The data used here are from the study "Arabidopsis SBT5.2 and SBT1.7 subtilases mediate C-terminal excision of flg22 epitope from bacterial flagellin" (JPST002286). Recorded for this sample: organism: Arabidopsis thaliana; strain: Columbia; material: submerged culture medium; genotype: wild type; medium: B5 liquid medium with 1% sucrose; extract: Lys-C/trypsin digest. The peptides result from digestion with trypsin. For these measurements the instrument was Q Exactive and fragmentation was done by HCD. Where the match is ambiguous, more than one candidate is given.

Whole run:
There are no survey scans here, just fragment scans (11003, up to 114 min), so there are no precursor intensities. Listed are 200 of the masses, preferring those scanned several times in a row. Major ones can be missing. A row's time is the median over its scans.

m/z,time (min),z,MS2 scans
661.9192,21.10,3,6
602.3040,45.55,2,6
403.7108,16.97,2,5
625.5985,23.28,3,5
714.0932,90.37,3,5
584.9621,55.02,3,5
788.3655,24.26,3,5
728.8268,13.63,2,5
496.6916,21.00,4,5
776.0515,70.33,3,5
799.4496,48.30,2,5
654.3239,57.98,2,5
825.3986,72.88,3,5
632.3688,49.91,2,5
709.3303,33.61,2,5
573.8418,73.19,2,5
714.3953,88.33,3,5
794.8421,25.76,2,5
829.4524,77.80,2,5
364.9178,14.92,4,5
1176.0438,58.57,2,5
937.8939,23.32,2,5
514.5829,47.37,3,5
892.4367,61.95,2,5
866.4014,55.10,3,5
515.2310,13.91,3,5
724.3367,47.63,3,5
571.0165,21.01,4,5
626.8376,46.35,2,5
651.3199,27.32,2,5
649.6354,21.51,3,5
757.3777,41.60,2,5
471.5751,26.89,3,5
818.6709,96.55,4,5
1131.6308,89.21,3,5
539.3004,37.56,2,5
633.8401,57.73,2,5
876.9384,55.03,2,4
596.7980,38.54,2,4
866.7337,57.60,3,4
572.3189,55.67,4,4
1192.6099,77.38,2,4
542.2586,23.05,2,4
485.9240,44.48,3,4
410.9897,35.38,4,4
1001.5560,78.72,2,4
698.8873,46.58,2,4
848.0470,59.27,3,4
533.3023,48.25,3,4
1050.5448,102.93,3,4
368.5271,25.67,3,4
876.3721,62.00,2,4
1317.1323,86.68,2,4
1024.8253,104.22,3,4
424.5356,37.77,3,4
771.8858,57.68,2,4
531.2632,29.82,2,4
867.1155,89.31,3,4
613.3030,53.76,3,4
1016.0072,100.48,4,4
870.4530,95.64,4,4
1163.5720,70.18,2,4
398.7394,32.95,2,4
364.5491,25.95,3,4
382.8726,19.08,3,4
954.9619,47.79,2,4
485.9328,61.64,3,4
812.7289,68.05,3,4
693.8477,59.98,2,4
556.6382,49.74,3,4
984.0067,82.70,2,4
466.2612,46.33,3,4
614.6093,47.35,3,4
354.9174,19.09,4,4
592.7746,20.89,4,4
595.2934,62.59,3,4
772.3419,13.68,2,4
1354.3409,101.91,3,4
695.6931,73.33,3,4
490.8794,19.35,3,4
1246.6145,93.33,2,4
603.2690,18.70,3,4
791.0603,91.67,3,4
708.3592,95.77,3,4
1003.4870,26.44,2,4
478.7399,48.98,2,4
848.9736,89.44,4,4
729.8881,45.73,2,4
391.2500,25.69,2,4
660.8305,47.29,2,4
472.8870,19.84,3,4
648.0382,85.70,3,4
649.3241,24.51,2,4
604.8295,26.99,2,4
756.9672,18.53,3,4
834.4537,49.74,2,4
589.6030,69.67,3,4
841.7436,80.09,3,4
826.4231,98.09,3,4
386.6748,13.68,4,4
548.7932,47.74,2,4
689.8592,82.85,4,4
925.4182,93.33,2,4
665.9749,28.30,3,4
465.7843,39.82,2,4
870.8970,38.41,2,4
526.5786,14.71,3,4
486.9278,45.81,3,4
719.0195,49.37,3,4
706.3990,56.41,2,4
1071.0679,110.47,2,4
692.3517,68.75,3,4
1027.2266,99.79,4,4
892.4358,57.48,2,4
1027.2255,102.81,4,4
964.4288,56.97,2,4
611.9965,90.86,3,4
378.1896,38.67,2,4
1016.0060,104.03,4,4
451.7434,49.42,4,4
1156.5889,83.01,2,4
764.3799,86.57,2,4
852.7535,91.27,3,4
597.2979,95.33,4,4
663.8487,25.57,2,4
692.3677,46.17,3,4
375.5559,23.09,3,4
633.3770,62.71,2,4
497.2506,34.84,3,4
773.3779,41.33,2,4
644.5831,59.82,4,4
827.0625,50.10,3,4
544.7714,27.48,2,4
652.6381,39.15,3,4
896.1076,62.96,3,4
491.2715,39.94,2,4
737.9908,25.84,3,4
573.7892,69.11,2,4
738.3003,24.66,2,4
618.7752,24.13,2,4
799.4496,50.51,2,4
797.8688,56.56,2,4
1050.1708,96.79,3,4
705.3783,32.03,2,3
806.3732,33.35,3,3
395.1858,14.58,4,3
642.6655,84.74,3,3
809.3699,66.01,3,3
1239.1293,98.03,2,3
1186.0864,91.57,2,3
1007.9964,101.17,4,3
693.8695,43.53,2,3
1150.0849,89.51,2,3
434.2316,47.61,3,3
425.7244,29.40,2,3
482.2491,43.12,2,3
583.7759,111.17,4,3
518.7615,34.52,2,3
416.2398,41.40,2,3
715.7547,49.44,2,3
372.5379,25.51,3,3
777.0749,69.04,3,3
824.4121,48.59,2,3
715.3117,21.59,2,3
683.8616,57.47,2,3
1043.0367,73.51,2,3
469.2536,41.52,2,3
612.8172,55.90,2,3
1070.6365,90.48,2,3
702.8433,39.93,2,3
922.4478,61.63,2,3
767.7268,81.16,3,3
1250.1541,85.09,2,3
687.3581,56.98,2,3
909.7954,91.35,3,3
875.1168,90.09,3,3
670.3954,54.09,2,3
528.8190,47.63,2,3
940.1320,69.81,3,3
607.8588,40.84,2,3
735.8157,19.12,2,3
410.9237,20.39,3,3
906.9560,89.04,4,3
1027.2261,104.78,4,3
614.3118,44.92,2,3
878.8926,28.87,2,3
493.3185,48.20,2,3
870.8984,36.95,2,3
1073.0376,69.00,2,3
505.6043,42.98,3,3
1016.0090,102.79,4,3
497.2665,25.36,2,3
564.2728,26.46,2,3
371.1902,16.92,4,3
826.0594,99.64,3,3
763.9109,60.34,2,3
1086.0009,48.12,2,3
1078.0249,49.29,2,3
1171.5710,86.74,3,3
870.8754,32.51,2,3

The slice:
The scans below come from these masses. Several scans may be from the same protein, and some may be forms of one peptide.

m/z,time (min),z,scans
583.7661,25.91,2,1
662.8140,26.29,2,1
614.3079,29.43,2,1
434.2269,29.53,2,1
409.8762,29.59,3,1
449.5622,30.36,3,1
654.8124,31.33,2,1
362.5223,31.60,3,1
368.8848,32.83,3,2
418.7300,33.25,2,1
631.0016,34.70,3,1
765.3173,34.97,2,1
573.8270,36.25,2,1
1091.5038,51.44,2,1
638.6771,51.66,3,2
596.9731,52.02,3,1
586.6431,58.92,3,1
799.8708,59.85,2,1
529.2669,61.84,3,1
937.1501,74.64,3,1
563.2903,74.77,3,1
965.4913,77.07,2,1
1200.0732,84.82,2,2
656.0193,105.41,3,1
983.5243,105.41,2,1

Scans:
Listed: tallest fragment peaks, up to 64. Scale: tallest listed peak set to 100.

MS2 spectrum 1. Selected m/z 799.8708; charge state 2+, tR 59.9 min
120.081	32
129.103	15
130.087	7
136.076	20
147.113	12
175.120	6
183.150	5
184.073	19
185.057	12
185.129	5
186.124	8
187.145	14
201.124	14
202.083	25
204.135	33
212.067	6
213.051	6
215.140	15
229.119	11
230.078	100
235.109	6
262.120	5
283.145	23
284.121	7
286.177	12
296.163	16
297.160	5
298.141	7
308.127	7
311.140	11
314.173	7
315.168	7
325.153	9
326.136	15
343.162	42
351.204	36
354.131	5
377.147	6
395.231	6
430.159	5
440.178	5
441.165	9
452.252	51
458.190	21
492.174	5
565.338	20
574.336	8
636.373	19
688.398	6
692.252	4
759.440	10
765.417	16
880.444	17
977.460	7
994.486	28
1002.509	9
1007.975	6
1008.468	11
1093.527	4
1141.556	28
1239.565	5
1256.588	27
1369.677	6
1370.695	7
Interpretation: NDLDFNDEALTFGK
Certainty: near certain, 99%
Protein: L-gulonolactone oxidase 5 (GULLO5, O81030, Arabidopsis thaliana)
Peak identities: 147.113: y1, 204.135: y2, 351.204: y3, 452.252: y4, 565.338: y5, 636.373: y6, 765.417: y7, 880.444: y8, 994.486: y9, 1141.556: y10, 1256.588: y11, 1369.677: y12, 230.078: b2, 343.162: b3, 458.190: b4, 129.103: y1-H2O, 130.087: y1-NH3, 186.124: y2-H2O, 977.460: y9-NH3, 1239.565: y11-NH3, 212.067: b2-H2O, 213.051: b2-NH3, 325.153: b3-H2O, 326.136: b3-NH3, 440.178: b4-H2O, 441.165: b4-NH3, 202.083: a2, 315.168: a3, 185.129: int. AL, 187.145: int. LT-CO, 201.124: int. DL-CO, 215.140: int. LT, 229.119: int. DL, 262.120: int. FN, 286.177: int. ALT, 296.163: int. EAL-H2O, 314.173: int. EAL, 377.147: int. DFN, 430.159: int. NDEA, 492.174: int. DFND, 120.081: Imm-F

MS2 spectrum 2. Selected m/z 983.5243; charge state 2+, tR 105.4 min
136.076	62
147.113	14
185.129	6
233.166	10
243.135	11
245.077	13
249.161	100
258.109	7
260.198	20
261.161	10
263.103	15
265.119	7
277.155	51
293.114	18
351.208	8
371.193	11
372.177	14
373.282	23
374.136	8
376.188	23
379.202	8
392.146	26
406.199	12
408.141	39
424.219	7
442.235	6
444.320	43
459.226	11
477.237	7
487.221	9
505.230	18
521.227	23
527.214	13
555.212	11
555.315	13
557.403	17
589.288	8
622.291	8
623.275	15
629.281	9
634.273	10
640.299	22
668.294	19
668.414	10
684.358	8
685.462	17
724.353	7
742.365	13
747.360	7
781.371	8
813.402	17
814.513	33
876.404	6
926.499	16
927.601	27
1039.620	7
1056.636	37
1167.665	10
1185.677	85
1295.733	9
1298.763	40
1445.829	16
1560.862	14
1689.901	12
Interpretation: LYEDFIEEIEQIALLK
Certainty: near certain, 99%
Protein: L-gulonolactone oxidase 5 (GULLO5, O81030, Arabidopsis thaliana)
Peak identities: 147.113: y1, 260.198: y2, 373.282: y3, 444.320: y4, 557.403: y5, 685.462: y6, 814.513: y7, 1056.636: y9, 1185.677: y10, 1298.763: y11, 1445.829: y12, 1560.862: y13, 1689.901: y14, 277.155: b2, 406.199: b3, 521.227: b4, 668.294: b5, 1167.665: y10-H2O, 249.161: a2, 640.299: a5, 185.129: int. IA, 233.166: int. FI-CO, 243.135: int. IE, 245.077: int. ED, 258.109: int. EQ, 261.161: int. FI, 263.103: int. DF, 265.119: int. YE-CO, 293.114: int. YE, 371.193: int. IEQ, 372.177: int. IEE, 374.136: int. EDF-H2O, 376.188: int. DFI, 392.146: int. EDF, 408.141: int. YED, 442.235: int. EQIA, 505.230: int. EDFI, 555.212: int. YEDF, 136.076: Imm-Y

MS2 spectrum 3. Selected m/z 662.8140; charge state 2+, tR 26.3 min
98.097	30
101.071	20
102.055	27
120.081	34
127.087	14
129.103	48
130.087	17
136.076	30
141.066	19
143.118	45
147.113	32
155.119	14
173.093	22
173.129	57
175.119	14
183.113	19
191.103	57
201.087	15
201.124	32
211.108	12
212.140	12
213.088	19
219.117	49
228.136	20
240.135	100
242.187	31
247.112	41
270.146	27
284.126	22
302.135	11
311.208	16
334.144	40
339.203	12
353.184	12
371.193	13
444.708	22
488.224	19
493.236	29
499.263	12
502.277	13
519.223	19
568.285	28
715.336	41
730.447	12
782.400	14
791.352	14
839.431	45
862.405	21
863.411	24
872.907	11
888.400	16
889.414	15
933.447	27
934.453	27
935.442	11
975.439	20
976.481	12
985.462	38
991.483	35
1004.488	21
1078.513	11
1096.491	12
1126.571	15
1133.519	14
Interpretation: M(+15.99)VSPGSVNDGFAK
Certainty: very likely, 90%
Protein: L-gulonolactone oxidase 5 (GULLO5, O81030, Arabidopsis thaliana)
Peak identities: 147.113: y1, 991.483: y10, 1078.513: y11, 247.112: b2, 334.144: b3, 488.224: b5, 129.103: y1-H2O, 130.087: y1-NH3, 201.124: y2-NH3, 183.113: b2-CH4SO, 270.146: b3-CH4SO, 219.117: a2, 120.081: Imm-F

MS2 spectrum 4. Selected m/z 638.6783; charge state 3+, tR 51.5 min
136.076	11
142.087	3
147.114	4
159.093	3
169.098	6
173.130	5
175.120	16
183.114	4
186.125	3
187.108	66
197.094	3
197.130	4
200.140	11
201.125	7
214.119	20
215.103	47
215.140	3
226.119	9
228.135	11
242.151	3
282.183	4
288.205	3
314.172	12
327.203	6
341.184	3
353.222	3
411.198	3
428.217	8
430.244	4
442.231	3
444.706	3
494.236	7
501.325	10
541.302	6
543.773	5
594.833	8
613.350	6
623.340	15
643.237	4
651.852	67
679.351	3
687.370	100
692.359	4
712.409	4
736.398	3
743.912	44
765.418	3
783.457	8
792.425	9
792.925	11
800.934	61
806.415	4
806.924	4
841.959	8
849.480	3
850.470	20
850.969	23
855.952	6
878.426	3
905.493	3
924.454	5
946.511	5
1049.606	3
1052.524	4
Interpretation: DVVNLAGGPQYAVELGRR
Certainty: near certain, 99%
Protein: Peroxidase 51 (PER51, Q9SZE7, Arabidopsis thaliana)
Peak identities: 175.120: y1, 501.325: y4, 594.833: y10 2+, 623.340: y11 2+, 651.852: y12 2+, 687.370: y13 2+, 743.912: y14 2+, 800.934: y15 2+, 850.470: y16 2+, 215.103: b2, 314.172: b3, 428.217: b4, 541.302: b5, 613.350: y5-NH3, 712.409: y6-NH3, 783.457: y7-NH3, 946.511: y8-NH3, 792.425: y15-NH3 2+, 841.959: y16-NH3 2+, 197.094: b2-H2O, 187.108: a2, 186.125: int. VN-CO, 200.140: int. NL-CO, 214.119: int. VN, 226.119: int. PQ, 228.135: int. NL, 242.151: int. LAG, 327.203: int. VNL, 136.076: Imm-Y, 792.925: y15-NH3 2+ isotope, 850.969: y16 2+ isotope

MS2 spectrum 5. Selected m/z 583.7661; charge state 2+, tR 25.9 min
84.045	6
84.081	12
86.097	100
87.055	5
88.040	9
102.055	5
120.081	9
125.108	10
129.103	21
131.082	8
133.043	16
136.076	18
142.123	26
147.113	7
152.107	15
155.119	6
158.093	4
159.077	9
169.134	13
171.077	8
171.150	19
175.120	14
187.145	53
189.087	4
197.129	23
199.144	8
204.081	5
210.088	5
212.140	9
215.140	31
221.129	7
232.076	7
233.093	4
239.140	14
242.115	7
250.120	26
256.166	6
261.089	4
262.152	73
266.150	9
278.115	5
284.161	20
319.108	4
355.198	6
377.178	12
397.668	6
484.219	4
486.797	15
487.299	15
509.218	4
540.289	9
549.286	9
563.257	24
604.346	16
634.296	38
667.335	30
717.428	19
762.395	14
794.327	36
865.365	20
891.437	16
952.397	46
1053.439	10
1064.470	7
Interpretation: LTSAC(+57.02)AWDSR
Certainty: near certain, 99%
Protein: L-gulonolactone oxidase 5 (GULLO5, O81030, Arabidopsis thaliana)
Peak identities: 175.120: y1, 262.152: y2, 377.178: y3, 563.257: y4, 634.296: y5, 794.327: y6, 397.668: y6 2+, 865.365: y7, 952.397: y8, 1053.439: y9, 215.140: b2, 158.093: y1-NH3, 197.129: b2-H2O, 284.161: b3-H2O, 355.198: b4-H2O, 187.145: a2, 131.082: int. SA-CO, 159.077: int. SA, 171.077: int. TS-H2O, 189.087: int. TS, 204.081: int. AC(+57.02)-CO, 232.076: int. AC(+57.02), 319.108: int. SAC(+57.02), 86.097: Imm-L/I, 88.040: Imm-D, 133.043: Imm-C(cam)

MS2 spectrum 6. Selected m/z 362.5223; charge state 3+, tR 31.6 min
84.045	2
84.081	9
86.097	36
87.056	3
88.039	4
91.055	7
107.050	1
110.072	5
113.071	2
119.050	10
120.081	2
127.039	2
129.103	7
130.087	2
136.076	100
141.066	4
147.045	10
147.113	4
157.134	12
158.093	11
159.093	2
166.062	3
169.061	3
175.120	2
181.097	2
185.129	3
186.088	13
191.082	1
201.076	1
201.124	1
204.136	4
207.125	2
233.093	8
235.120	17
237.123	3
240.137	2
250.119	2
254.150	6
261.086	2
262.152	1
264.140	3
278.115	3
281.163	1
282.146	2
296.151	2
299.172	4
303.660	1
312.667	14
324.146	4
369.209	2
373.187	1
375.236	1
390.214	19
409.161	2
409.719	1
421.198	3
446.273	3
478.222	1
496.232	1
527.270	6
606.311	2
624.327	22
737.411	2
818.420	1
Interpretation: YNALPHWGK
Certainty: near certain, 99%
Protein: L-gulonolactone oxidase 5 (GULLO5, O81030, Arabidopsis thaliana) (or a close relative)
Peak identities: 147.113: y1, 204.136: y2, 390.214: y3, 527.270: y4, 264.140: y4 2+, 624.327: y5, 312.667: y5 2+, 737.411: y6, 369.209: y6 2+, 278.115: b2, 129.103: y1-H2O, 130.087: y1-NH3, 373.187: y3-NH3, 261.086: b2-NH3, 250.119: a2, 157.134: int. AL-CO, 158.093: int. NA-CO, 185.129: int. AL, 186.088: int. NA, 207.125: int. PH-CO, 235.120: int. PH, 296.151: int. HW-CO, 299.172: int. NAL, 324.146: int. HW, 421.198: int. PHW, 478.222: int. PHWG, 84.081: Imm-K-NH3, 86.097: Imm-L/I, 87.056: Imm-N, 110.072: Imm-H, 136.076: Imm-Y, 159.093: Imm-W

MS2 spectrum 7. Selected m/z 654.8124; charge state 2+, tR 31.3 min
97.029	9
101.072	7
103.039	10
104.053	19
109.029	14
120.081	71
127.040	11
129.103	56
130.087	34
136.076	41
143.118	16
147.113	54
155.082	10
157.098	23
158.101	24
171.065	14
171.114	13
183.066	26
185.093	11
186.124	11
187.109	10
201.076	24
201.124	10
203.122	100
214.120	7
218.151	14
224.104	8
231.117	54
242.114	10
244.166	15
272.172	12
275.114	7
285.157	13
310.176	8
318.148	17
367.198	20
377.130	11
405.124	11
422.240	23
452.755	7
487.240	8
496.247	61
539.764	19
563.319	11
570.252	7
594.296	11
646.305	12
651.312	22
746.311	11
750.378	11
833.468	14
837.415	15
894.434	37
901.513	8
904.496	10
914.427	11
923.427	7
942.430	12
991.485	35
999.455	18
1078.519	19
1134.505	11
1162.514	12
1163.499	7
Compared with scan 3, the neutral mass is about 16.00 Da lighter. Shared peaks include that scan's y1, y10 and y11. Moved by the same mass: scan 3's b3 to 318.148.
Interpretation: MVSPGSVNDGFAK
Certainty: very likely, 90%
Protein: L-gulonolactone oxidase 5 (GULLO5, O81030, Arabidopsis thaliana)
Peak identities: 147.113: y1, 218.151: y2, 422.240: y4, 651.312: y6, 750.378: y7, 837.415: y8, 894.434: y9, 991.485: y10, 496.247: y10 2+, 1078.519: y11, 539.764: y11 2+, 231.117: b2, 318.148: b3, 1162.514: b12, 129.103: y1-H2O, 130.087: y1-NH3, 201.124: y2-NH3, 487.240: y10-H2O 2+, 203.122: a2, 646.305: precursor-NH3 2+, 155.082: int. PG, 157.098: int. SP-CO, 185.093: int. SP, 186.124: int. VN-CO, 187.109: int. VS, 214.120: int. VN, 224.104: int. SPG-H2O, 242.114: int. SPG, 570.252: int. PGSVND, 104.053: Imm-M, 120.081: Imm-F

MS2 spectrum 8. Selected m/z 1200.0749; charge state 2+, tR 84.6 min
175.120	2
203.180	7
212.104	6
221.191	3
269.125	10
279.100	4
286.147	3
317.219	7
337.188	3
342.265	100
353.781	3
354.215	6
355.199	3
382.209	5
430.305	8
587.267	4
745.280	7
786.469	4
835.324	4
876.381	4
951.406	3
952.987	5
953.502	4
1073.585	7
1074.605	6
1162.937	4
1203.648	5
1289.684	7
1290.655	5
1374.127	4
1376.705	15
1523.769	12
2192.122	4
Interpretation: ESYDPNGLFSSEWTDQILGIK
Certainty: very likely, 90%
Protein: L-gulonolactone oxidase 5 (GULLO5, O81030, Arabidopsis thaliana)
Peak identities: 317.219: y3, 430.305: y4, 786.469: y7, 1073.585: y9, 1289.684: y11, 1376.705: y12, 1523.769: y13, 952.987: y17 2+, 876.381: b8, 745.280: b7-H2O, 269.125: int. PNG, 382.209: int. PNGL

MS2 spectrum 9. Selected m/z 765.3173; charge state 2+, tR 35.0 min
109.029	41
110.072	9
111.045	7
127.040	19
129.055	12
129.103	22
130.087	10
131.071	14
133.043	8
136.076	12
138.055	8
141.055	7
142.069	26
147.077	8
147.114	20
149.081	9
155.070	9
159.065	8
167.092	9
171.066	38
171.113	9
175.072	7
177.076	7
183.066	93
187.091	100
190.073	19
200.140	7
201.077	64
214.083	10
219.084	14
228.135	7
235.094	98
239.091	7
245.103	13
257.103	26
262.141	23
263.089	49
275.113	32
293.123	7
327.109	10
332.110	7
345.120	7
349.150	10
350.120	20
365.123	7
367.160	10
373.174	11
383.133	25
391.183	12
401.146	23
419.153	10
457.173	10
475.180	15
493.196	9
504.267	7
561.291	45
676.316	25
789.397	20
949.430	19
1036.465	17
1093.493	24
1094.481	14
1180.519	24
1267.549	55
Interpretation: MMSSGSC(+57.02)LDGLEDK
Certainty: near certain, 99%
Protein: L-gulonolactone oxidase 5 (GULLO5, O81030, Arabidopsis thaliana)
Peak identities: 147.114: y1, 262.141: y2, 391.183: y3, 504.267: y4, 561.291: y5, 676.316: y6, 789.397: y7, 949.430: y8, 1036.465: y9, 1093.493: y10, 1180.519: y11, 1267.549: y12, 263.089: b2, 350.120: b3, 129.103: y1-H2O, 130.087: y1-NH3, 373.174: y3-H2O, 332.110: b3-H2O, 235.094: a2, 133.043: Imm-C(cam)

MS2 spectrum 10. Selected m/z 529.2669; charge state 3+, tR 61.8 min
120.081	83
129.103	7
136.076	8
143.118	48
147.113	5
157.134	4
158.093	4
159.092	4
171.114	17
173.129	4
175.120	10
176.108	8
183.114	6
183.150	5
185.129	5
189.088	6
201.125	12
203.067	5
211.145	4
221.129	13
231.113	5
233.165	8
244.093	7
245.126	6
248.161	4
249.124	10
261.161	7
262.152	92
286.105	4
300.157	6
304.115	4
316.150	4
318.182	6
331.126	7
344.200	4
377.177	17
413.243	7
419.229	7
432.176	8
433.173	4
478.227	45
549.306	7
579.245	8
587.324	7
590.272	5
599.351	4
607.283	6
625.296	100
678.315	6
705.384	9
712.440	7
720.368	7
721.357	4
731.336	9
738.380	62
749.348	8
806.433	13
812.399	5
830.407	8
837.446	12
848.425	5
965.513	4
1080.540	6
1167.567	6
Interpretation: GLFTSDQVLFTDSR
Certainty: near certain, 99%
Protein: Peroxidase 51 (PER51, Q9SZE7, Arabidopsis thaliana)
Peak identities: 175.120: y1, 262.152: y2, 377.177: y3, 478.227: y4, 625.296: y5, 738.380: y6, 837.446: y7, 965.513: y8, 1080.540: y9, 1167.567: y10, 171.114: b2, 318.182: b3, 419.229: b4, 749.348: b7, 848.425: b8, 158.093: y1-NH3, 245.126: y2-NH3, 607.283: y5-H2O, 720.368: y6-H2O, 721.357: y6-NH3, 731.336: b7-H2O, 830.407: b8-H2O, 143.118: a2, 189.088: int. TS, 203.067: int. SD, 221.129: int. FT-CO, 231.113: int. FT-H2O, 233.165: int. LF-CO, 244.093: int. DQ, 249.124: int. FT, 261.161: int. LF, 286.105: int. TSD-H2O, 304.115: int. TSD, 331.126: int. SDQ, 432.176: int. TSDQ, 120.081: Imm-F

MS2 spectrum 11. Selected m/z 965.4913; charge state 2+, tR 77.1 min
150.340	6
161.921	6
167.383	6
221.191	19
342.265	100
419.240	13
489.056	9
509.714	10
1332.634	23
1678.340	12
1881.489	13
Interpretation: VAVNTLGNGLYDFFPFR
Certainty: toss-up, 60%
Protein: L-gulonolactone oxidase 5 (GULLO5, O81030, Arabidopsis thaliana), if the peptide is right
Peak identities: 419.240: y3, 1332.634: y11

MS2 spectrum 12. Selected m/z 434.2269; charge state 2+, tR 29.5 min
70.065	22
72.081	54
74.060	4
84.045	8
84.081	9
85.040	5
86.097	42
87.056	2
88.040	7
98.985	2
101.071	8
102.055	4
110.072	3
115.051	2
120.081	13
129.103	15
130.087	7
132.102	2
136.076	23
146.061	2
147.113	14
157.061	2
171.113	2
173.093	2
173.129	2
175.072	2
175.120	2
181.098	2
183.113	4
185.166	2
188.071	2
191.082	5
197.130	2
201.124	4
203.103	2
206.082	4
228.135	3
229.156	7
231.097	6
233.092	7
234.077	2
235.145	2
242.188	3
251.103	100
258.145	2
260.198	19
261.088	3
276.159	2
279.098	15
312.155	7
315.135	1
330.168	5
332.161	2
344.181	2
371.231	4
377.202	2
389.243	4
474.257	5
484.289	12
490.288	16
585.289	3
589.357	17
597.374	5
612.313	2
Interpretation: DYVTELK
Certainty: near certain, 98%
Protein: Peroxidase 51 (PER51, Q9SZE7, Arabidopsis thaliana) (or a close relative)
Peak identities: 147.113: y1, 260.198: y2, 389.243: y3, 490.288: y4, 589.357: y5, 279.098: b2, 129.103: y1-H2O, 130.087: y1-NH3, 242.188: y2-H2O, 371.231: y3-H2O, 261.088: b2-H2O, 88.040: a1, 251.103: a2, 173.129: int. VT-CO, 183.113: int. VT-H2O, 201.124: int. VT, 203.103: int. TE-CO, 231.097: int. TE, 312.155: int. VTE-H2O, 330.168: int. VTE, 344.181: int. TEL, 72.081: Imm-V, 74.060: Imm-T, 84.045: Imm-E-H2O, 84.081: Imm-K-NH3, 86.097: Imm-L/I, 102.055: Imm-E, 136.076: Imm-Y

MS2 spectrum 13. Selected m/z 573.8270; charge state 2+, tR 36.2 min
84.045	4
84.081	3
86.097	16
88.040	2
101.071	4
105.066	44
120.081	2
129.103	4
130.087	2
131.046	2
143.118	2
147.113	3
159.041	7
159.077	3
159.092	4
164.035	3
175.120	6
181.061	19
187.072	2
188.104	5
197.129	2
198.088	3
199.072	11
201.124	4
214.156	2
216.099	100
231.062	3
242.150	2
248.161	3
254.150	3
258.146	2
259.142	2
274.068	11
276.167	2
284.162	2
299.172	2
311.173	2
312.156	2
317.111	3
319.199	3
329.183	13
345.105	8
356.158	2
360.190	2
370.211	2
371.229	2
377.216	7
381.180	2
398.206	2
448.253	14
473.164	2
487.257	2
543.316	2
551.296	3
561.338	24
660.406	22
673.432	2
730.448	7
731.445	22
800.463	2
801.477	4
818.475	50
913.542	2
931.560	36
Interpretation: SQLSAVLATTR
Certainty: near certain, 99%
Protein: L-gulonolactone oxidase 5 (GULLO5, O81030, Arabidopsis thaliana)
Peak identities: 175.120: y1, 276.167: y2, 377.216: y3, 448.253: y4, 561.338: y5, 660.406: y6, 731.445: y7, 818.475: y8, 931.560: y9, 216.099: b2, 329.183: b3, 487.257: b5, 259.142: y2-NH3, 360.190: y3-NH3, 800.463: y8-H2O, 913.542: y9-H2O, 198.088: b2-H2O, 199.072: b2-NH3, 311.173: b3-H2O, 312.156: b3-NH3, 398.206: b4-H2O, 188.104: a2, 159.077: int. SA, 201.124: int. LS, 214.156: int. QL-CO, 242.150: int. QL, 258.146: int. SAV, 371.229: int. LSAV, 84.045: Imm-Q-NH3, 86.097: Imm-L/I, 101.071: Imm-Q

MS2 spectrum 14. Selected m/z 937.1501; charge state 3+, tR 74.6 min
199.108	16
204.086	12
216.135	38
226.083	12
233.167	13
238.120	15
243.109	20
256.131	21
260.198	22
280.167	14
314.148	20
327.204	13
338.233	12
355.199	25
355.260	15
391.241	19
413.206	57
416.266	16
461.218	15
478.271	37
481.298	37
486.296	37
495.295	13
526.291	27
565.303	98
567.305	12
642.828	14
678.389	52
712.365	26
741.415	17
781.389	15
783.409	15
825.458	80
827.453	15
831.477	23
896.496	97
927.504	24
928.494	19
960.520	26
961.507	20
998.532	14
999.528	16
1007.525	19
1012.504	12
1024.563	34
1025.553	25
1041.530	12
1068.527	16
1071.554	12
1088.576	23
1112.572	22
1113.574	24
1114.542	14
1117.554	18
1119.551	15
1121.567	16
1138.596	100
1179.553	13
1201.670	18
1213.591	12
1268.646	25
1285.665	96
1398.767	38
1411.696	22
Interpretation: SKPTVDLWANNGQLFNQAFISSMIK
Certainty: near certain, 99%
Protein: Peroxidase 51 (PER51, Q9SZE7, Arabidopsis thaliana)
Peak identities: 260.198: y2, 391.241: y3, 478.271: y4, 565.303: y5, 678.389: y6, 825.458: y7, 896.496: y8, 1024.563: y9, 1138.596: y10, 1285.665: y11, 216.135: b2, 741.415: b7, 927.504: b8, 998.532: b9, 1112.572: b10, 1411.696: b13, 1007.525: y9-NH3, 1121.567: y10-NH3, 1268.646: y11-NH3, 783.409: y14-H2O 2+, 199.108: b2-NH3, 495.295: b5-H2O, 243.109: int. NQ, 314.148: int. NQA, 327.204: int. KPT, 413.206: int. PTVD, 461.218: int. FNQA, 526.291: int. PTVDL, 712.365: int. PTVDLW, 999.528: b9 isotope, 1113.574: b10 isotope

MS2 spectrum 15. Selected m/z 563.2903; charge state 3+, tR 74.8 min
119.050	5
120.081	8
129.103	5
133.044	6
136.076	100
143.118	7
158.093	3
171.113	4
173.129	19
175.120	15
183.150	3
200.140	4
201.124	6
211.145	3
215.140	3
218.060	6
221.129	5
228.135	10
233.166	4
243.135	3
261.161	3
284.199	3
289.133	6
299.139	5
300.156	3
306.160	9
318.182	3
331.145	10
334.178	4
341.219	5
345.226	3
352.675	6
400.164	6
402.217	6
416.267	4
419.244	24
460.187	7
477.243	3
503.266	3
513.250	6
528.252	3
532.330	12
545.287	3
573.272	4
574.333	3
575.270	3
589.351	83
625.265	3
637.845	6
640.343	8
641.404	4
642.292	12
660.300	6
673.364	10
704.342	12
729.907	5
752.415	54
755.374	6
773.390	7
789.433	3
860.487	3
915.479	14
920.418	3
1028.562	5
Interpretation: SLC(+57.02)GLELYYGILMR
Certainty: near certain, 99%
Protein: L-gulonolactone oxidase 5 (GULLO5, O81030, Arabidopsis thaliana)
Peak identities: 175.120: y1, 306.160: y2, 419.244: y3, 532.330: y4, 589.351: y5, 752.415: y6, 915.479: y7, 1028.562: y8, 201.124: b2, 660.300: b6, 773.390: b7, 158.093: y1-NH3, 289.133: y2-NH3, 402.217: y3-NH3, 400.164: b4-H2O, 513.250: b5-H2O, 642.292: b6-H2O, 755.374: b7-H2O, 173.129: a2, 143.118: int. GL-CO, 171.113: int. GL, 215.140: int. LE-CO, 218.060: int. C(+57.02)G, 243.135: int. LE, 284.199: int. GIL, 300.156: int. GLE, 331.145: int. LC(+57.02)G, 334.178: int. YGI, 460.187: int. C(+57.02)GLE, 133.044: Imm-C(cam), 136.076: Imm-Y

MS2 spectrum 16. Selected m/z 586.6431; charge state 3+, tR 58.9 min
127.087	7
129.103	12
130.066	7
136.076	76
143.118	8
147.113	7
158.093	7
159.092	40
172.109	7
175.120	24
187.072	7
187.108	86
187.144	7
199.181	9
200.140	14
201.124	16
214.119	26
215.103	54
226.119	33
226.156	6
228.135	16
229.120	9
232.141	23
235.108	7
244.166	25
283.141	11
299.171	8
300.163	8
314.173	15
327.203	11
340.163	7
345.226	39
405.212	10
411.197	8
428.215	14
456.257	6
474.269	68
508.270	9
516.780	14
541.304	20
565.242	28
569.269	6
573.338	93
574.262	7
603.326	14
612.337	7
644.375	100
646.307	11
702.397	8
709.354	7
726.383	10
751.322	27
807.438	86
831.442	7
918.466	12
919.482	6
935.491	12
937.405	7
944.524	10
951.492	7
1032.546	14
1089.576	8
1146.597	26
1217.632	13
Relative to scan 4, the neutral mass is about 156.11 Da lighter. The peaks in common include that scan's b2, b3, b4, b5 and y1. Shifted by that mass, divided by the ion's charge: scan 4's y4 to 345.226 (y3 here), y10 2+ to 516.780 (y9 2+ here).
Interpretation: DVVNLAGGPQYAVELGR
Certainty: near certain, 99%
Protein: Peroxidase 51 (PER51, Q9SZE7, Arabidopsis thaliana)
Peak identities: 175.120: y1, 232.141: y2, 345.226: y3, 474.269: y4, 573.338: y5, 644.375: y6, 807.438: y7, 935.491: y8, 1032.546: y9, 516.780: y9 2+, 1089.576: y10, 1146.597: y11, 1217.632: y12, 215.103: b2, 314.173: b3, 428.215: b4, 541.304: b5, 612.337: b6, 726.383: b8, 951.492: b10, 158.093: y1-NH3, 456.257: y4-H2O, 918.466: y8-NH3, 508.270: y9-NH3 2+, 709.354: b8-NH3, 187.108: a2, 200.140: int. NL-CO, 201.124: int. VE-CO, 214.119: int. VN, 226.119: int. PQ, 228.135: int. NL, 229.120: int. VE, 235.108: int. YA, 283.141: int. GPQ, 299.171: int. NLA, 327.203: int. VNL, 340.163: int. GGPQ, 136.076: Imm-Y

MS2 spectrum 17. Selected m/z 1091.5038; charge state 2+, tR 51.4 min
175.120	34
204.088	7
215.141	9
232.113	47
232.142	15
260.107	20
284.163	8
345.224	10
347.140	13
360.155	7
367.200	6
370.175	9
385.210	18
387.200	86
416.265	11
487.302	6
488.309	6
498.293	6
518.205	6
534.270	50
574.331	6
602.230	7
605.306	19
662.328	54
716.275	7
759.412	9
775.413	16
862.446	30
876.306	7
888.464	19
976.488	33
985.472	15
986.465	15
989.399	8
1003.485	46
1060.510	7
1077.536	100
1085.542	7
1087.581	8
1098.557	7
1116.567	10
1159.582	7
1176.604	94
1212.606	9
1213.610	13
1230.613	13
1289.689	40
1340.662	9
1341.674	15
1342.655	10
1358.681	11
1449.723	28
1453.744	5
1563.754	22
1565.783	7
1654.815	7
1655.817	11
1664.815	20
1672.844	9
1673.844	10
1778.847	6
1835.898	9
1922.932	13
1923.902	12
Interpretation: C(+57.02)VSGNTNC(+57.02)IVTNSLGAFPDR
Certainty: near certain, 99%
Protein: L-gulonolactone oxidase 5 (GULLO5, O81030, Arabidopsis thaliana)
Peak identities: 175.120: y1, 387.200: y3, 534.270: y4, 605.306: y5, 662.328: y6, 775.413: y7, 862.446: y8, 976.488: y9, 1077.536: y10, 1176.604: y11, 1289.689: y12, 1449.723: y13, 1563.754: y14, 1664.815: y15, 1778.847: y16, 260.107: b2, 347.140: b3, 518.205: b5, 370.175: y3-NH3, 1060.510: y10-NH3, 1159.582: y11-NH3, 602.230: b6-NH3, 716.275: b7-NH3, 876.306: b8-NH3, 232.113: a2, 360.155: int. FPD

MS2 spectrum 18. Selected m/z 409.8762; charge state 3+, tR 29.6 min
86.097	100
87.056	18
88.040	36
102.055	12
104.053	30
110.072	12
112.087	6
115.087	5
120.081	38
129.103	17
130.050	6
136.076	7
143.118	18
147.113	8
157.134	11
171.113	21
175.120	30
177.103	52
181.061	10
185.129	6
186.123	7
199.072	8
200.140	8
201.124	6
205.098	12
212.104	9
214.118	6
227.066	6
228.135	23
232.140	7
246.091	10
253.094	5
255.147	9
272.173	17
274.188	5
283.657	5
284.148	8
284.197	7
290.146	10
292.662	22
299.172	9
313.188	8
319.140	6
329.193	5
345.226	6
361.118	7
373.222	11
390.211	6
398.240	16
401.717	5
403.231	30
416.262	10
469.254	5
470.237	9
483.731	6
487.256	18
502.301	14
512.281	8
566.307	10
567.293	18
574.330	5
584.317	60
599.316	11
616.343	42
Interpretation: VAINMDPNTPR
Certainty: near certain, 99%
Protein: Peroxidase 51 (PER51, Q9SZE7, Arabidopsis thaliana)
Peak identities: 175.120: y1, 272.173: y2, 373.222: y3, 584.317: y5, 292.662: y5 2+, 171.113: b2, 284.197: b3, 398.240: b4, 255.147: y2-NH3, 469.254: y4-H2O, 470.237: y4-NH3, 566.307: y5-H2O, 567.293: y5-NH3, 283.657: y5-H2O 2+, 284.148: y5-NH3 2+, 143.118: a2, 157.134: int. AI-CO, 185.129: int. AI, 200.140: int. IN-CO, 212.104: int. PN, 228.135: int. IN, 246.091: int. NM, 299.172: int. AIN, 361.118: int. NMD, 86.097: Imm-L/I, 87.056: Imm-N, 88.040: Imm-D, 104.053: Imm-M, 112.087: Imm-R-NH3
Looks chimeric with: GFNVIDR (2+), giving 205.098: b2, 290.146: y2, 319.140: b3, 403.231: y3, 502.301: y4, 616.343: y5

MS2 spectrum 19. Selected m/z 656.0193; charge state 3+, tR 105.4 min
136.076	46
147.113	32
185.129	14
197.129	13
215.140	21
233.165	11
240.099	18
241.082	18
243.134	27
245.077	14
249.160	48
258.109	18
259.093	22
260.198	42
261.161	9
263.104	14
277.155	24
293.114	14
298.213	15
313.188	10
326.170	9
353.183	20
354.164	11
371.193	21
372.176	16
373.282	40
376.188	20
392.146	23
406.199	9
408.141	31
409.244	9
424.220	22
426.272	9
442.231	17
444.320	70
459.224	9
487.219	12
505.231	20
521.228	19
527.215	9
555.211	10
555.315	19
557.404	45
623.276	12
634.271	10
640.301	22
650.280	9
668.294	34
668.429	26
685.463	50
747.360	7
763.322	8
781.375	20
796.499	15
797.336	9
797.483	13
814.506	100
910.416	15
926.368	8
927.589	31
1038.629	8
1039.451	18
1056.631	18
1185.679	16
The same neutral mass as scan 2, in a different charge state and at about the same time. Recurring here: that scan's y2, y3, y4, y5, y6, y7, y9 and y10.
Interpretation: LYEDFIEEIEQIALLK
Certainty: near certain, 99%
Protein: L-gulonolactone oxidase 5 (GULLO5, O81030, Arabidopsis thaliana)
Peak identities: 147.113: y1, 260.198: y2, 373.282: y3, 444.320: y4, 557.404: y5, 685.463: y6, 814.506: y7, 927.589: y8, 1056.631: y9, 1185.679: y10, 277.155: b2, 406.199: b3, 521.228: b4, 668.294: b5, 781.375: b6, 910.416: b7, 796.499: y7-H2O, 797.483: y7-NH3, 1038.629: y9-H2O, 650.280: b5-H2O, 249.160: a2, 640.301: a5, 185.129: int. IA, 215.140: int. IE-CO, 233.165: int. FI-CO, 240.099: int. EQ-H2O, 241.082: int. EE-H2O, 243.134: int. IE, 245.077: int. ED, 258.109: int. EQ, 259.093: int. EE, 261.161: int. FI, 263.104: int. DF, 293.114: int. YE, 298.213: int. IAL, 313.188: int. QIA, 353.183: int. IEQ-H2O, 354.164: int. IEE-H2O, 371.193: int. IEQ, 372.176: int. IEE, 376.188: int. DFI, 392.146: int. EDF, 408.141: int. YED, 426.272: int. QIAL, 442.231: int. EQIA, 505.231: int. EDFI, 555.211: int. YEDF, 136.076: Imm-Y

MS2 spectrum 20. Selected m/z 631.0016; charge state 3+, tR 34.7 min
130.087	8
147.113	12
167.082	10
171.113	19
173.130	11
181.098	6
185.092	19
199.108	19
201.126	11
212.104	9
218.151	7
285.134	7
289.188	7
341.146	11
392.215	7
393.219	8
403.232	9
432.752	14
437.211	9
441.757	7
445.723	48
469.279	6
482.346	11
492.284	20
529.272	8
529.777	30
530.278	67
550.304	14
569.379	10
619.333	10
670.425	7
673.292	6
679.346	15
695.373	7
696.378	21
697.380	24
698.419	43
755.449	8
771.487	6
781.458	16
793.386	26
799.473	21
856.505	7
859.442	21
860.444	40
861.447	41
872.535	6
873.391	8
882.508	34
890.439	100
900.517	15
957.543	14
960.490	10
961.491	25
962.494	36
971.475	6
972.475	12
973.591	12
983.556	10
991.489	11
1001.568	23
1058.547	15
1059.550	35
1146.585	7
Interpretation: IRVLSETTTPNEFNAAK
Certainty: near certain, 99%
Protein: L-gulonolactone oxidase 5 (GULLO5, O81030, Arabidopsis thaliana)
Peak identities: 147.113: y1, 218.151: y2, 289.188: y3, 403.232: y4, 550.304: y5, 679.346: y6, 793.386: y7, 890.439: y8, 445.723: y8 2+, 991.489: y9, 482.346: b4, 569.379: b5, 698.419: b6, 799.473: b7, 900.517: b8, 1001.568: b9, 130.087: y1-NH3, 201.126: y2-NH3, 437.211: y8-NH3 2+, 781.458: b7-H2O, 882.508: b8-H2O, 441.757: b8-H2O 2+, 983.556: b9-H2O, 492.284: b9-H2O 2+, 670.425: a6, 171.113: int. TP-CO, 181.098: int. TP-H2O, 199.108: int. TP, 212.104: int. PN, 341.146: int. PNE, 673.292: int. PNEFNA

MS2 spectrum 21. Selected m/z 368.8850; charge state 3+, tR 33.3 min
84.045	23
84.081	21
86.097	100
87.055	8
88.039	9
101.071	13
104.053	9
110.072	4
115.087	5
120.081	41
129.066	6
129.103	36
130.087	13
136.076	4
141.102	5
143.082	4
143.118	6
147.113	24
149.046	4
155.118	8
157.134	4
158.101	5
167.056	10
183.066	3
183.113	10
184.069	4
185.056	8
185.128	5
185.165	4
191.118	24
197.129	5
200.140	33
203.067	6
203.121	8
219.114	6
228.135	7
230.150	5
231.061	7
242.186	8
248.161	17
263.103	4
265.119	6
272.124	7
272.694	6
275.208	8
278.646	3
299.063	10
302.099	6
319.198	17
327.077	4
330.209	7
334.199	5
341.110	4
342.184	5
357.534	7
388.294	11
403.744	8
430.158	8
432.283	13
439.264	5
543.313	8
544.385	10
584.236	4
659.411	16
Interpretation: NLAFDGVIKK
Certainty: near certain, 99%
Protein: L-gulonolactone oxidase 5 (GULLO5, O81030, Arabidopsis thaliana) (or a close relative)
Peak identities: 147.113: y1, 275.208: y2, 388.294: y3, 544.385: y5, 272.694: y5 2+, 659.411: y6, 330.209: y6 2+, 403.744: y7 2+, 439.264: y8 2+, 228.135: b2, 129.103: y1-H2O, 130.087: y1-NH3, 87.055: a1, 200.140: a2, 157.134: int. LA-CO, 185.128: int. LA, 191.118: int. AF-CO, 219.114: int. AF, 242.186: int. IK, 263.103: int. FD, 272.124: int. DGV, 84.081: Imm-K-NH3, 86.097: Imm-L/I, 88.039: Imm-D, 120.081: Imm-F

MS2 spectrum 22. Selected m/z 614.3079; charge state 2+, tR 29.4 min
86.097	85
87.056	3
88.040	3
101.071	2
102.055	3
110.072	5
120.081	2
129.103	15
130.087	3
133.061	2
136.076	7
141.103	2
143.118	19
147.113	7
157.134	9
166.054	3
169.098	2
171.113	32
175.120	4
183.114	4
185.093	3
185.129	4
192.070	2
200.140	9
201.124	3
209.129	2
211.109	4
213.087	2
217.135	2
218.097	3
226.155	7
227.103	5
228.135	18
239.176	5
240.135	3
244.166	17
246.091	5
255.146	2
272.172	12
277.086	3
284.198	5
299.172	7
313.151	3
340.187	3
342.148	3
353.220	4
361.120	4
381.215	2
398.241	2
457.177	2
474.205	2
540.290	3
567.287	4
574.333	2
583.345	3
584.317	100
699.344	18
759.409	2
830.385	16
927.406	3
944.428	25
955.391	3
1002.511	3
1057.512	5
Same neutral mass as scan 18, at another charge and at about the same time. Shared peaks include that scan's b2, b3, b4, y1, y2 and y5.
Interpretation: VAINMDPNTPR
Certainty: very likely, 90%
Protein: Peroxidase 51 (PER51, Q9SZE7, Arabidopsis thaliana)
Peak identities: 175.120: y1, 272.172: y2, 584.317: y5, 699.344: y6, 830.385: y7, 944.428: y8, 1057.512: y9, 171.113: b2, 284.198: b3, 398.241: b4, 255.146: y2-NH3, 567.287: y5-NH3, 927.406: y8-NH3, 381.215: b4-NH3, 143.118: a2, 157.134: int. AI-CO, 185.093: int. DP-CO, 185.129: int. AI, 200.140: int. IN-CO, 213.087: int. DP, 218.097: int. NM-CO, 228.135: int. IN, 246.091: int. NM, 299.172: int. AIN, 313.151: int. PNT, 361.120: int. NMD, 474.205: int. INMD, 86.097: Imm-L/I, 87.056: Imm-N, 88.040: Imm-D

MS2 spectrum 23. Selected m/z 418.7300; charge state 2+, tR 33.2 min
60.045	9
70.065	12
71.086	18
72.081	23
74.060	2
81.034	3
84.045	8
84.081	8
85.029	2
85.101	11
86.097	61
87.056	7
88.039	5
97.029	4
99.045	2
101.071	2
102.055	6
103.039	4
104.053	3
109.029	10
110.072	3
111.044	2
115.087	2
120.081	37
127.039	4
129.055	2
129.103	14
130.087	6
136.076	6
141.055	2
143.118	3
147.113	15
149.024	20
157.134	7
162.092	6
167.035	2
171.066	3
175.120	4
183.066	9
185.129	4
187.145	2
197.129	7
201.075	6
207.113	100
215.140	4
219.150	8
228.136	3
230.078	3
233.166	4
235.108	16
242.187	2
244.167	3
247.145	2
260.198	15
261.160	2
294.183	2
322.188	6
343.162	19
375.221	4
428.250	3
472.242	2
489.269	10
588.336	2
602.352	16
Interpretation: SFINDIK
Certainty: near certain, 98%
Protein: L-gulonolactone oxidase 5 (GULLO5, O81030, Arabidopsis thaliana) (or a close relative)
Peak identities: 147.113: y1, 260.198: y2, 375.221: y3, 489.269: y4, 602.352: y5, 235.108: b2, 129.103: y1-H2O, 130.087: y1-NH3, 242.187: y2-H2O, 472.242: y4-NH3, 60.045: a1, 207.113: a2, 228.136: int. IN, 230.078: int. ND, 233.166: int. FI-CO, 261.160: int. FI, 343.162: int. IND, 84.081: Imm-K-NH3, 86.097: Imm-L/I, 87.056: Imm-N, 88.039: Imm-D, 120.081: Imm-F

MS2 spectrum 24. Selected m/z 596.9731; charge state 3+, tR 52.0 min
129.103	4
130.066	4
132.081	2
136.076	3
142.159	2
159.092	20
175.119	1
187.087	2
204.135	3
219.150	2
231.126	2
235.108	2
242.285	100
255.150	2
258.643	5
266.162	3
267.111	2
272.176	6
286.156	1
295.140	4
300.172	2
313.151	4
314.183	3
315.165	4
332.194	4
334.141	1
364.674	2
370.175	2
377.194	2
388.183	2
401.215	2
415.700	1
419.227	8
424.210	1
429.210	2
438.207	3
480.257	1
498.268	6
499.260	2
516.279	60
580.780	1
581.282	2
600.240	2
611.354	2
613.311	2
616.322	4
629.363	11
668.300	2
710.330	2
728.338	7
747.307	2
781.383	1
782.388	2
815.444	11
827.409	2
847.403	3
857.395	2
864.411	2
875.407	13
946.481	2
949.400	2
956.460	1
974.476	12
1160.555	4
Interpretation: KHEFADFVWLPSQGK
Certainty: near certain, 99%
Protein: L-gulonolactone oxidase 5 (GULLO5, O81030, Arabidopsis thaliana)
Peak identities: 204.135: y2, 332.194: y3, 419.227: y4, 516.279: y5, 258.643: y5 2+, 629.363: y6, 815.444: y7, 266.162: b2, 613.311: b5, 728.338: b6, 364.674: b6 2+, 875.407: b7, 438.207: b7 2+, 974.476: b8, 1160.555: b9, 580.780: b9 2+, 129.103: y1-H2O, 314.183: y3-H2O, 315.165: y3-NH3, 401.215: y4-H2O, 498.268: y5-H2O, 611.354: y6-H2O, 377.194: b3-H2O, 710.330: b6-H2O, 857.395: b7-H2O, 956.460: b8-H2O, 946.481: a8, 267.111: int. HE, 272.176: int. WL-CO, 286.156: int. VW, 295.140: int. PSQ-H2O, 300.172: int. WL, 313.151: int. PSQ, 334.141: int. FAD, 370.175: int. PSQG, 159.092: Imm-W, 581.282: b9 2+ isotope

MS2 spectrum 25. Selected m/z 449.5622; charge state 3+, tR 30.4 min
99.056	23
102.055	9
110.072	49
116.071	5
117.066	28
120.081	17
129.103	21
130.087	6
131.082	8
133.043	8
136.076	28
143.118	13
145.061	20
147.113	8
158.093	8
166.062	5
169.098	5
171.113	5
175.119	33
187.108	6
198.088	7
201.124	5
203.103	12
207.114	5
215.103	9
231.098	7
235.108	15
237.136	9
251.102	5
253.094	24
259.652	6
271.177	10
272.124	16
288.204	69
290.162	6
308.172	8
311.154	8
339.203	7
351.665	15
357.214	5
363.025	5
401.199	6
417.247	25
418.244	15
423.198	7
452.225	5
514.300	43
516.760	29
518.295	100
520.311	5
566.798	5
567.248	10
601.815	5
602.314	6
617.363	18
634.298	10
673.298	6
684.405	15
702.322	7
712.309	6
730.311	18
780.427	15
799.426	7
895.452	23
Interpretation: GSAVHDYVTEIR
Certainty: near certain, 99%
Protein: L-gulonolactone oxidase 5 (GULLO5, O81030, Arabidopsis thaliana) (or a close relative)
Peak identities: 175.119: y1, 288.204: y2, 417.247: y3, 518.295: y4, 259.652: y4 2+, 617.363: y5, 780.427: y6, 895.452: y7, 516.760: y8 2+, 601.815: y10 2+, 145.061: b2, 452.225: b5, 567.248: b6, 730.311: b7, 158.093: y1-NH3, 271.177: y2-NH3, 198.088: b3-H2O, 712.309: b7-H2O, 117.066: a2, 702.322: a7, 143.118: int. AV-CO, 171.113: int. AV, 201.124: int. VT, 203.103: int. TE-CO, 231.098: int. TE, 237.136: int. VH, 253.094: int. HD, 308.172: int. AVH, 423.198: int. AVHD, 102.055: Imm-E, 110.072: Imm-H, 136.076: Imm-Y, 602.314: y10 2+ isotope

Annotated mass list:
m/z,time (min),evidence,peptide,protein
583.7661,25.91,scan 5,LTSAC(+57.02)AWDSR,GULLO5
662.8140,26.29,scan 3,M(+15.99)VSPGSVNDGFAK,GULLO5
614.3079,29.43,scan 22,VAINMDPNTPR,PER51
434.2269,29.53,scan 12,DYVTELK,PER51 (or a close relative)
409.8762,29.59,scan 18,VAINMDPNTPR,PER51
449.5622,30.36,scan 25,GSAVHDYVTEIR,GULLO5 (or a close relative)
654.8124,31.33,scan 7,MVSPGSVNDGFAK,GULLO5
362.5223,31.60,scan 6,YNALPHWGK,GULLO5 (or a close relative)
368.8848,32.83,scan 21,NLAFDGVIKK,GULLO5 (or a close relative)
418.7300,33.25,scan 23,SFINDIK,GULLO5 (or a close relative)
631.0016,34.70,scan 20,IRVLSETTTPNEFNAAK,GULLO5
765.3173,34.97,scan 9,MMSSGSC(+57.02)LDGLEDK,GULLO5
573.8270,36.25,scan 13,SQLSAVLATTR,GULLO5
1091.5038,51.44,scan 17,C(+57.02)VSGNTNC(+57.02)IVTNSLGAFPDR,GULLO5
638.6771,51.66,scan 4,DVVNLAGGPQYAVELGRR,PER51
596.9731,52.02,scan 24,KHEFADFVWLPSQGK,GULLO5
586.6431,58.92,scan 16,DVVNLAGGPQYAVELGR,PER51
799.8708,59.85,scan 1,NDLDFNDEALTFGK,GULLO5
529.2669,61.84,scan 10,GLFTSDQVLFTDSR,PER51
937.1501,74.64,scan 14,SKPTVDLWANNGQLFNQAFISSMIK,PER51
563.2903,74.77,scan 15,SLC(+57.02)GLELYYGILMR,GULLO5
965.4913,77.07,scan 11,VAVNTLGNGLYDFFPFR (uncertain),"GULLO5, if the peptide is right"
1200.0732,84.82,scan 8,ESYDPNGLFSSEWTDQILGIK,GULLO5
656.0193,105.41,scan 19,LYEDFIEEIEQIALLK,GULLO5
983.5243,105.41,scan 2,LYEDFIEEIEQIALLK,GULLO5

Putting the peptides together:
- Scans 1, 2, 3, 5, 6, 7, 8, 9, 13, 15, 17, 19, 20, 21, 23, 24 and 25: 15 peptides of L-gulonolactone oxidase 5 (GULLO5, O81030, Arabidopsis thaliana). These scans cover residues 40-59, 182-223, 253-281, 307-317, 369-392, 412-418, 427-440, 473-497, 500-509 and 521-541 of its 590 residues. 4 of the peptides could also come from a close relative. Scan 11 may belong here too.
- Scans 4, 10, 12, 14, 16, 18 and 22: 6 peptides of Peroxidase 51 (PER51, Q9SZE7, Arabidopsis thaliana). These scans cover residues 135-152, 227-233, 244-254 and 269-307 of its 329 residues. 1 of the peptides could also come from a close relative.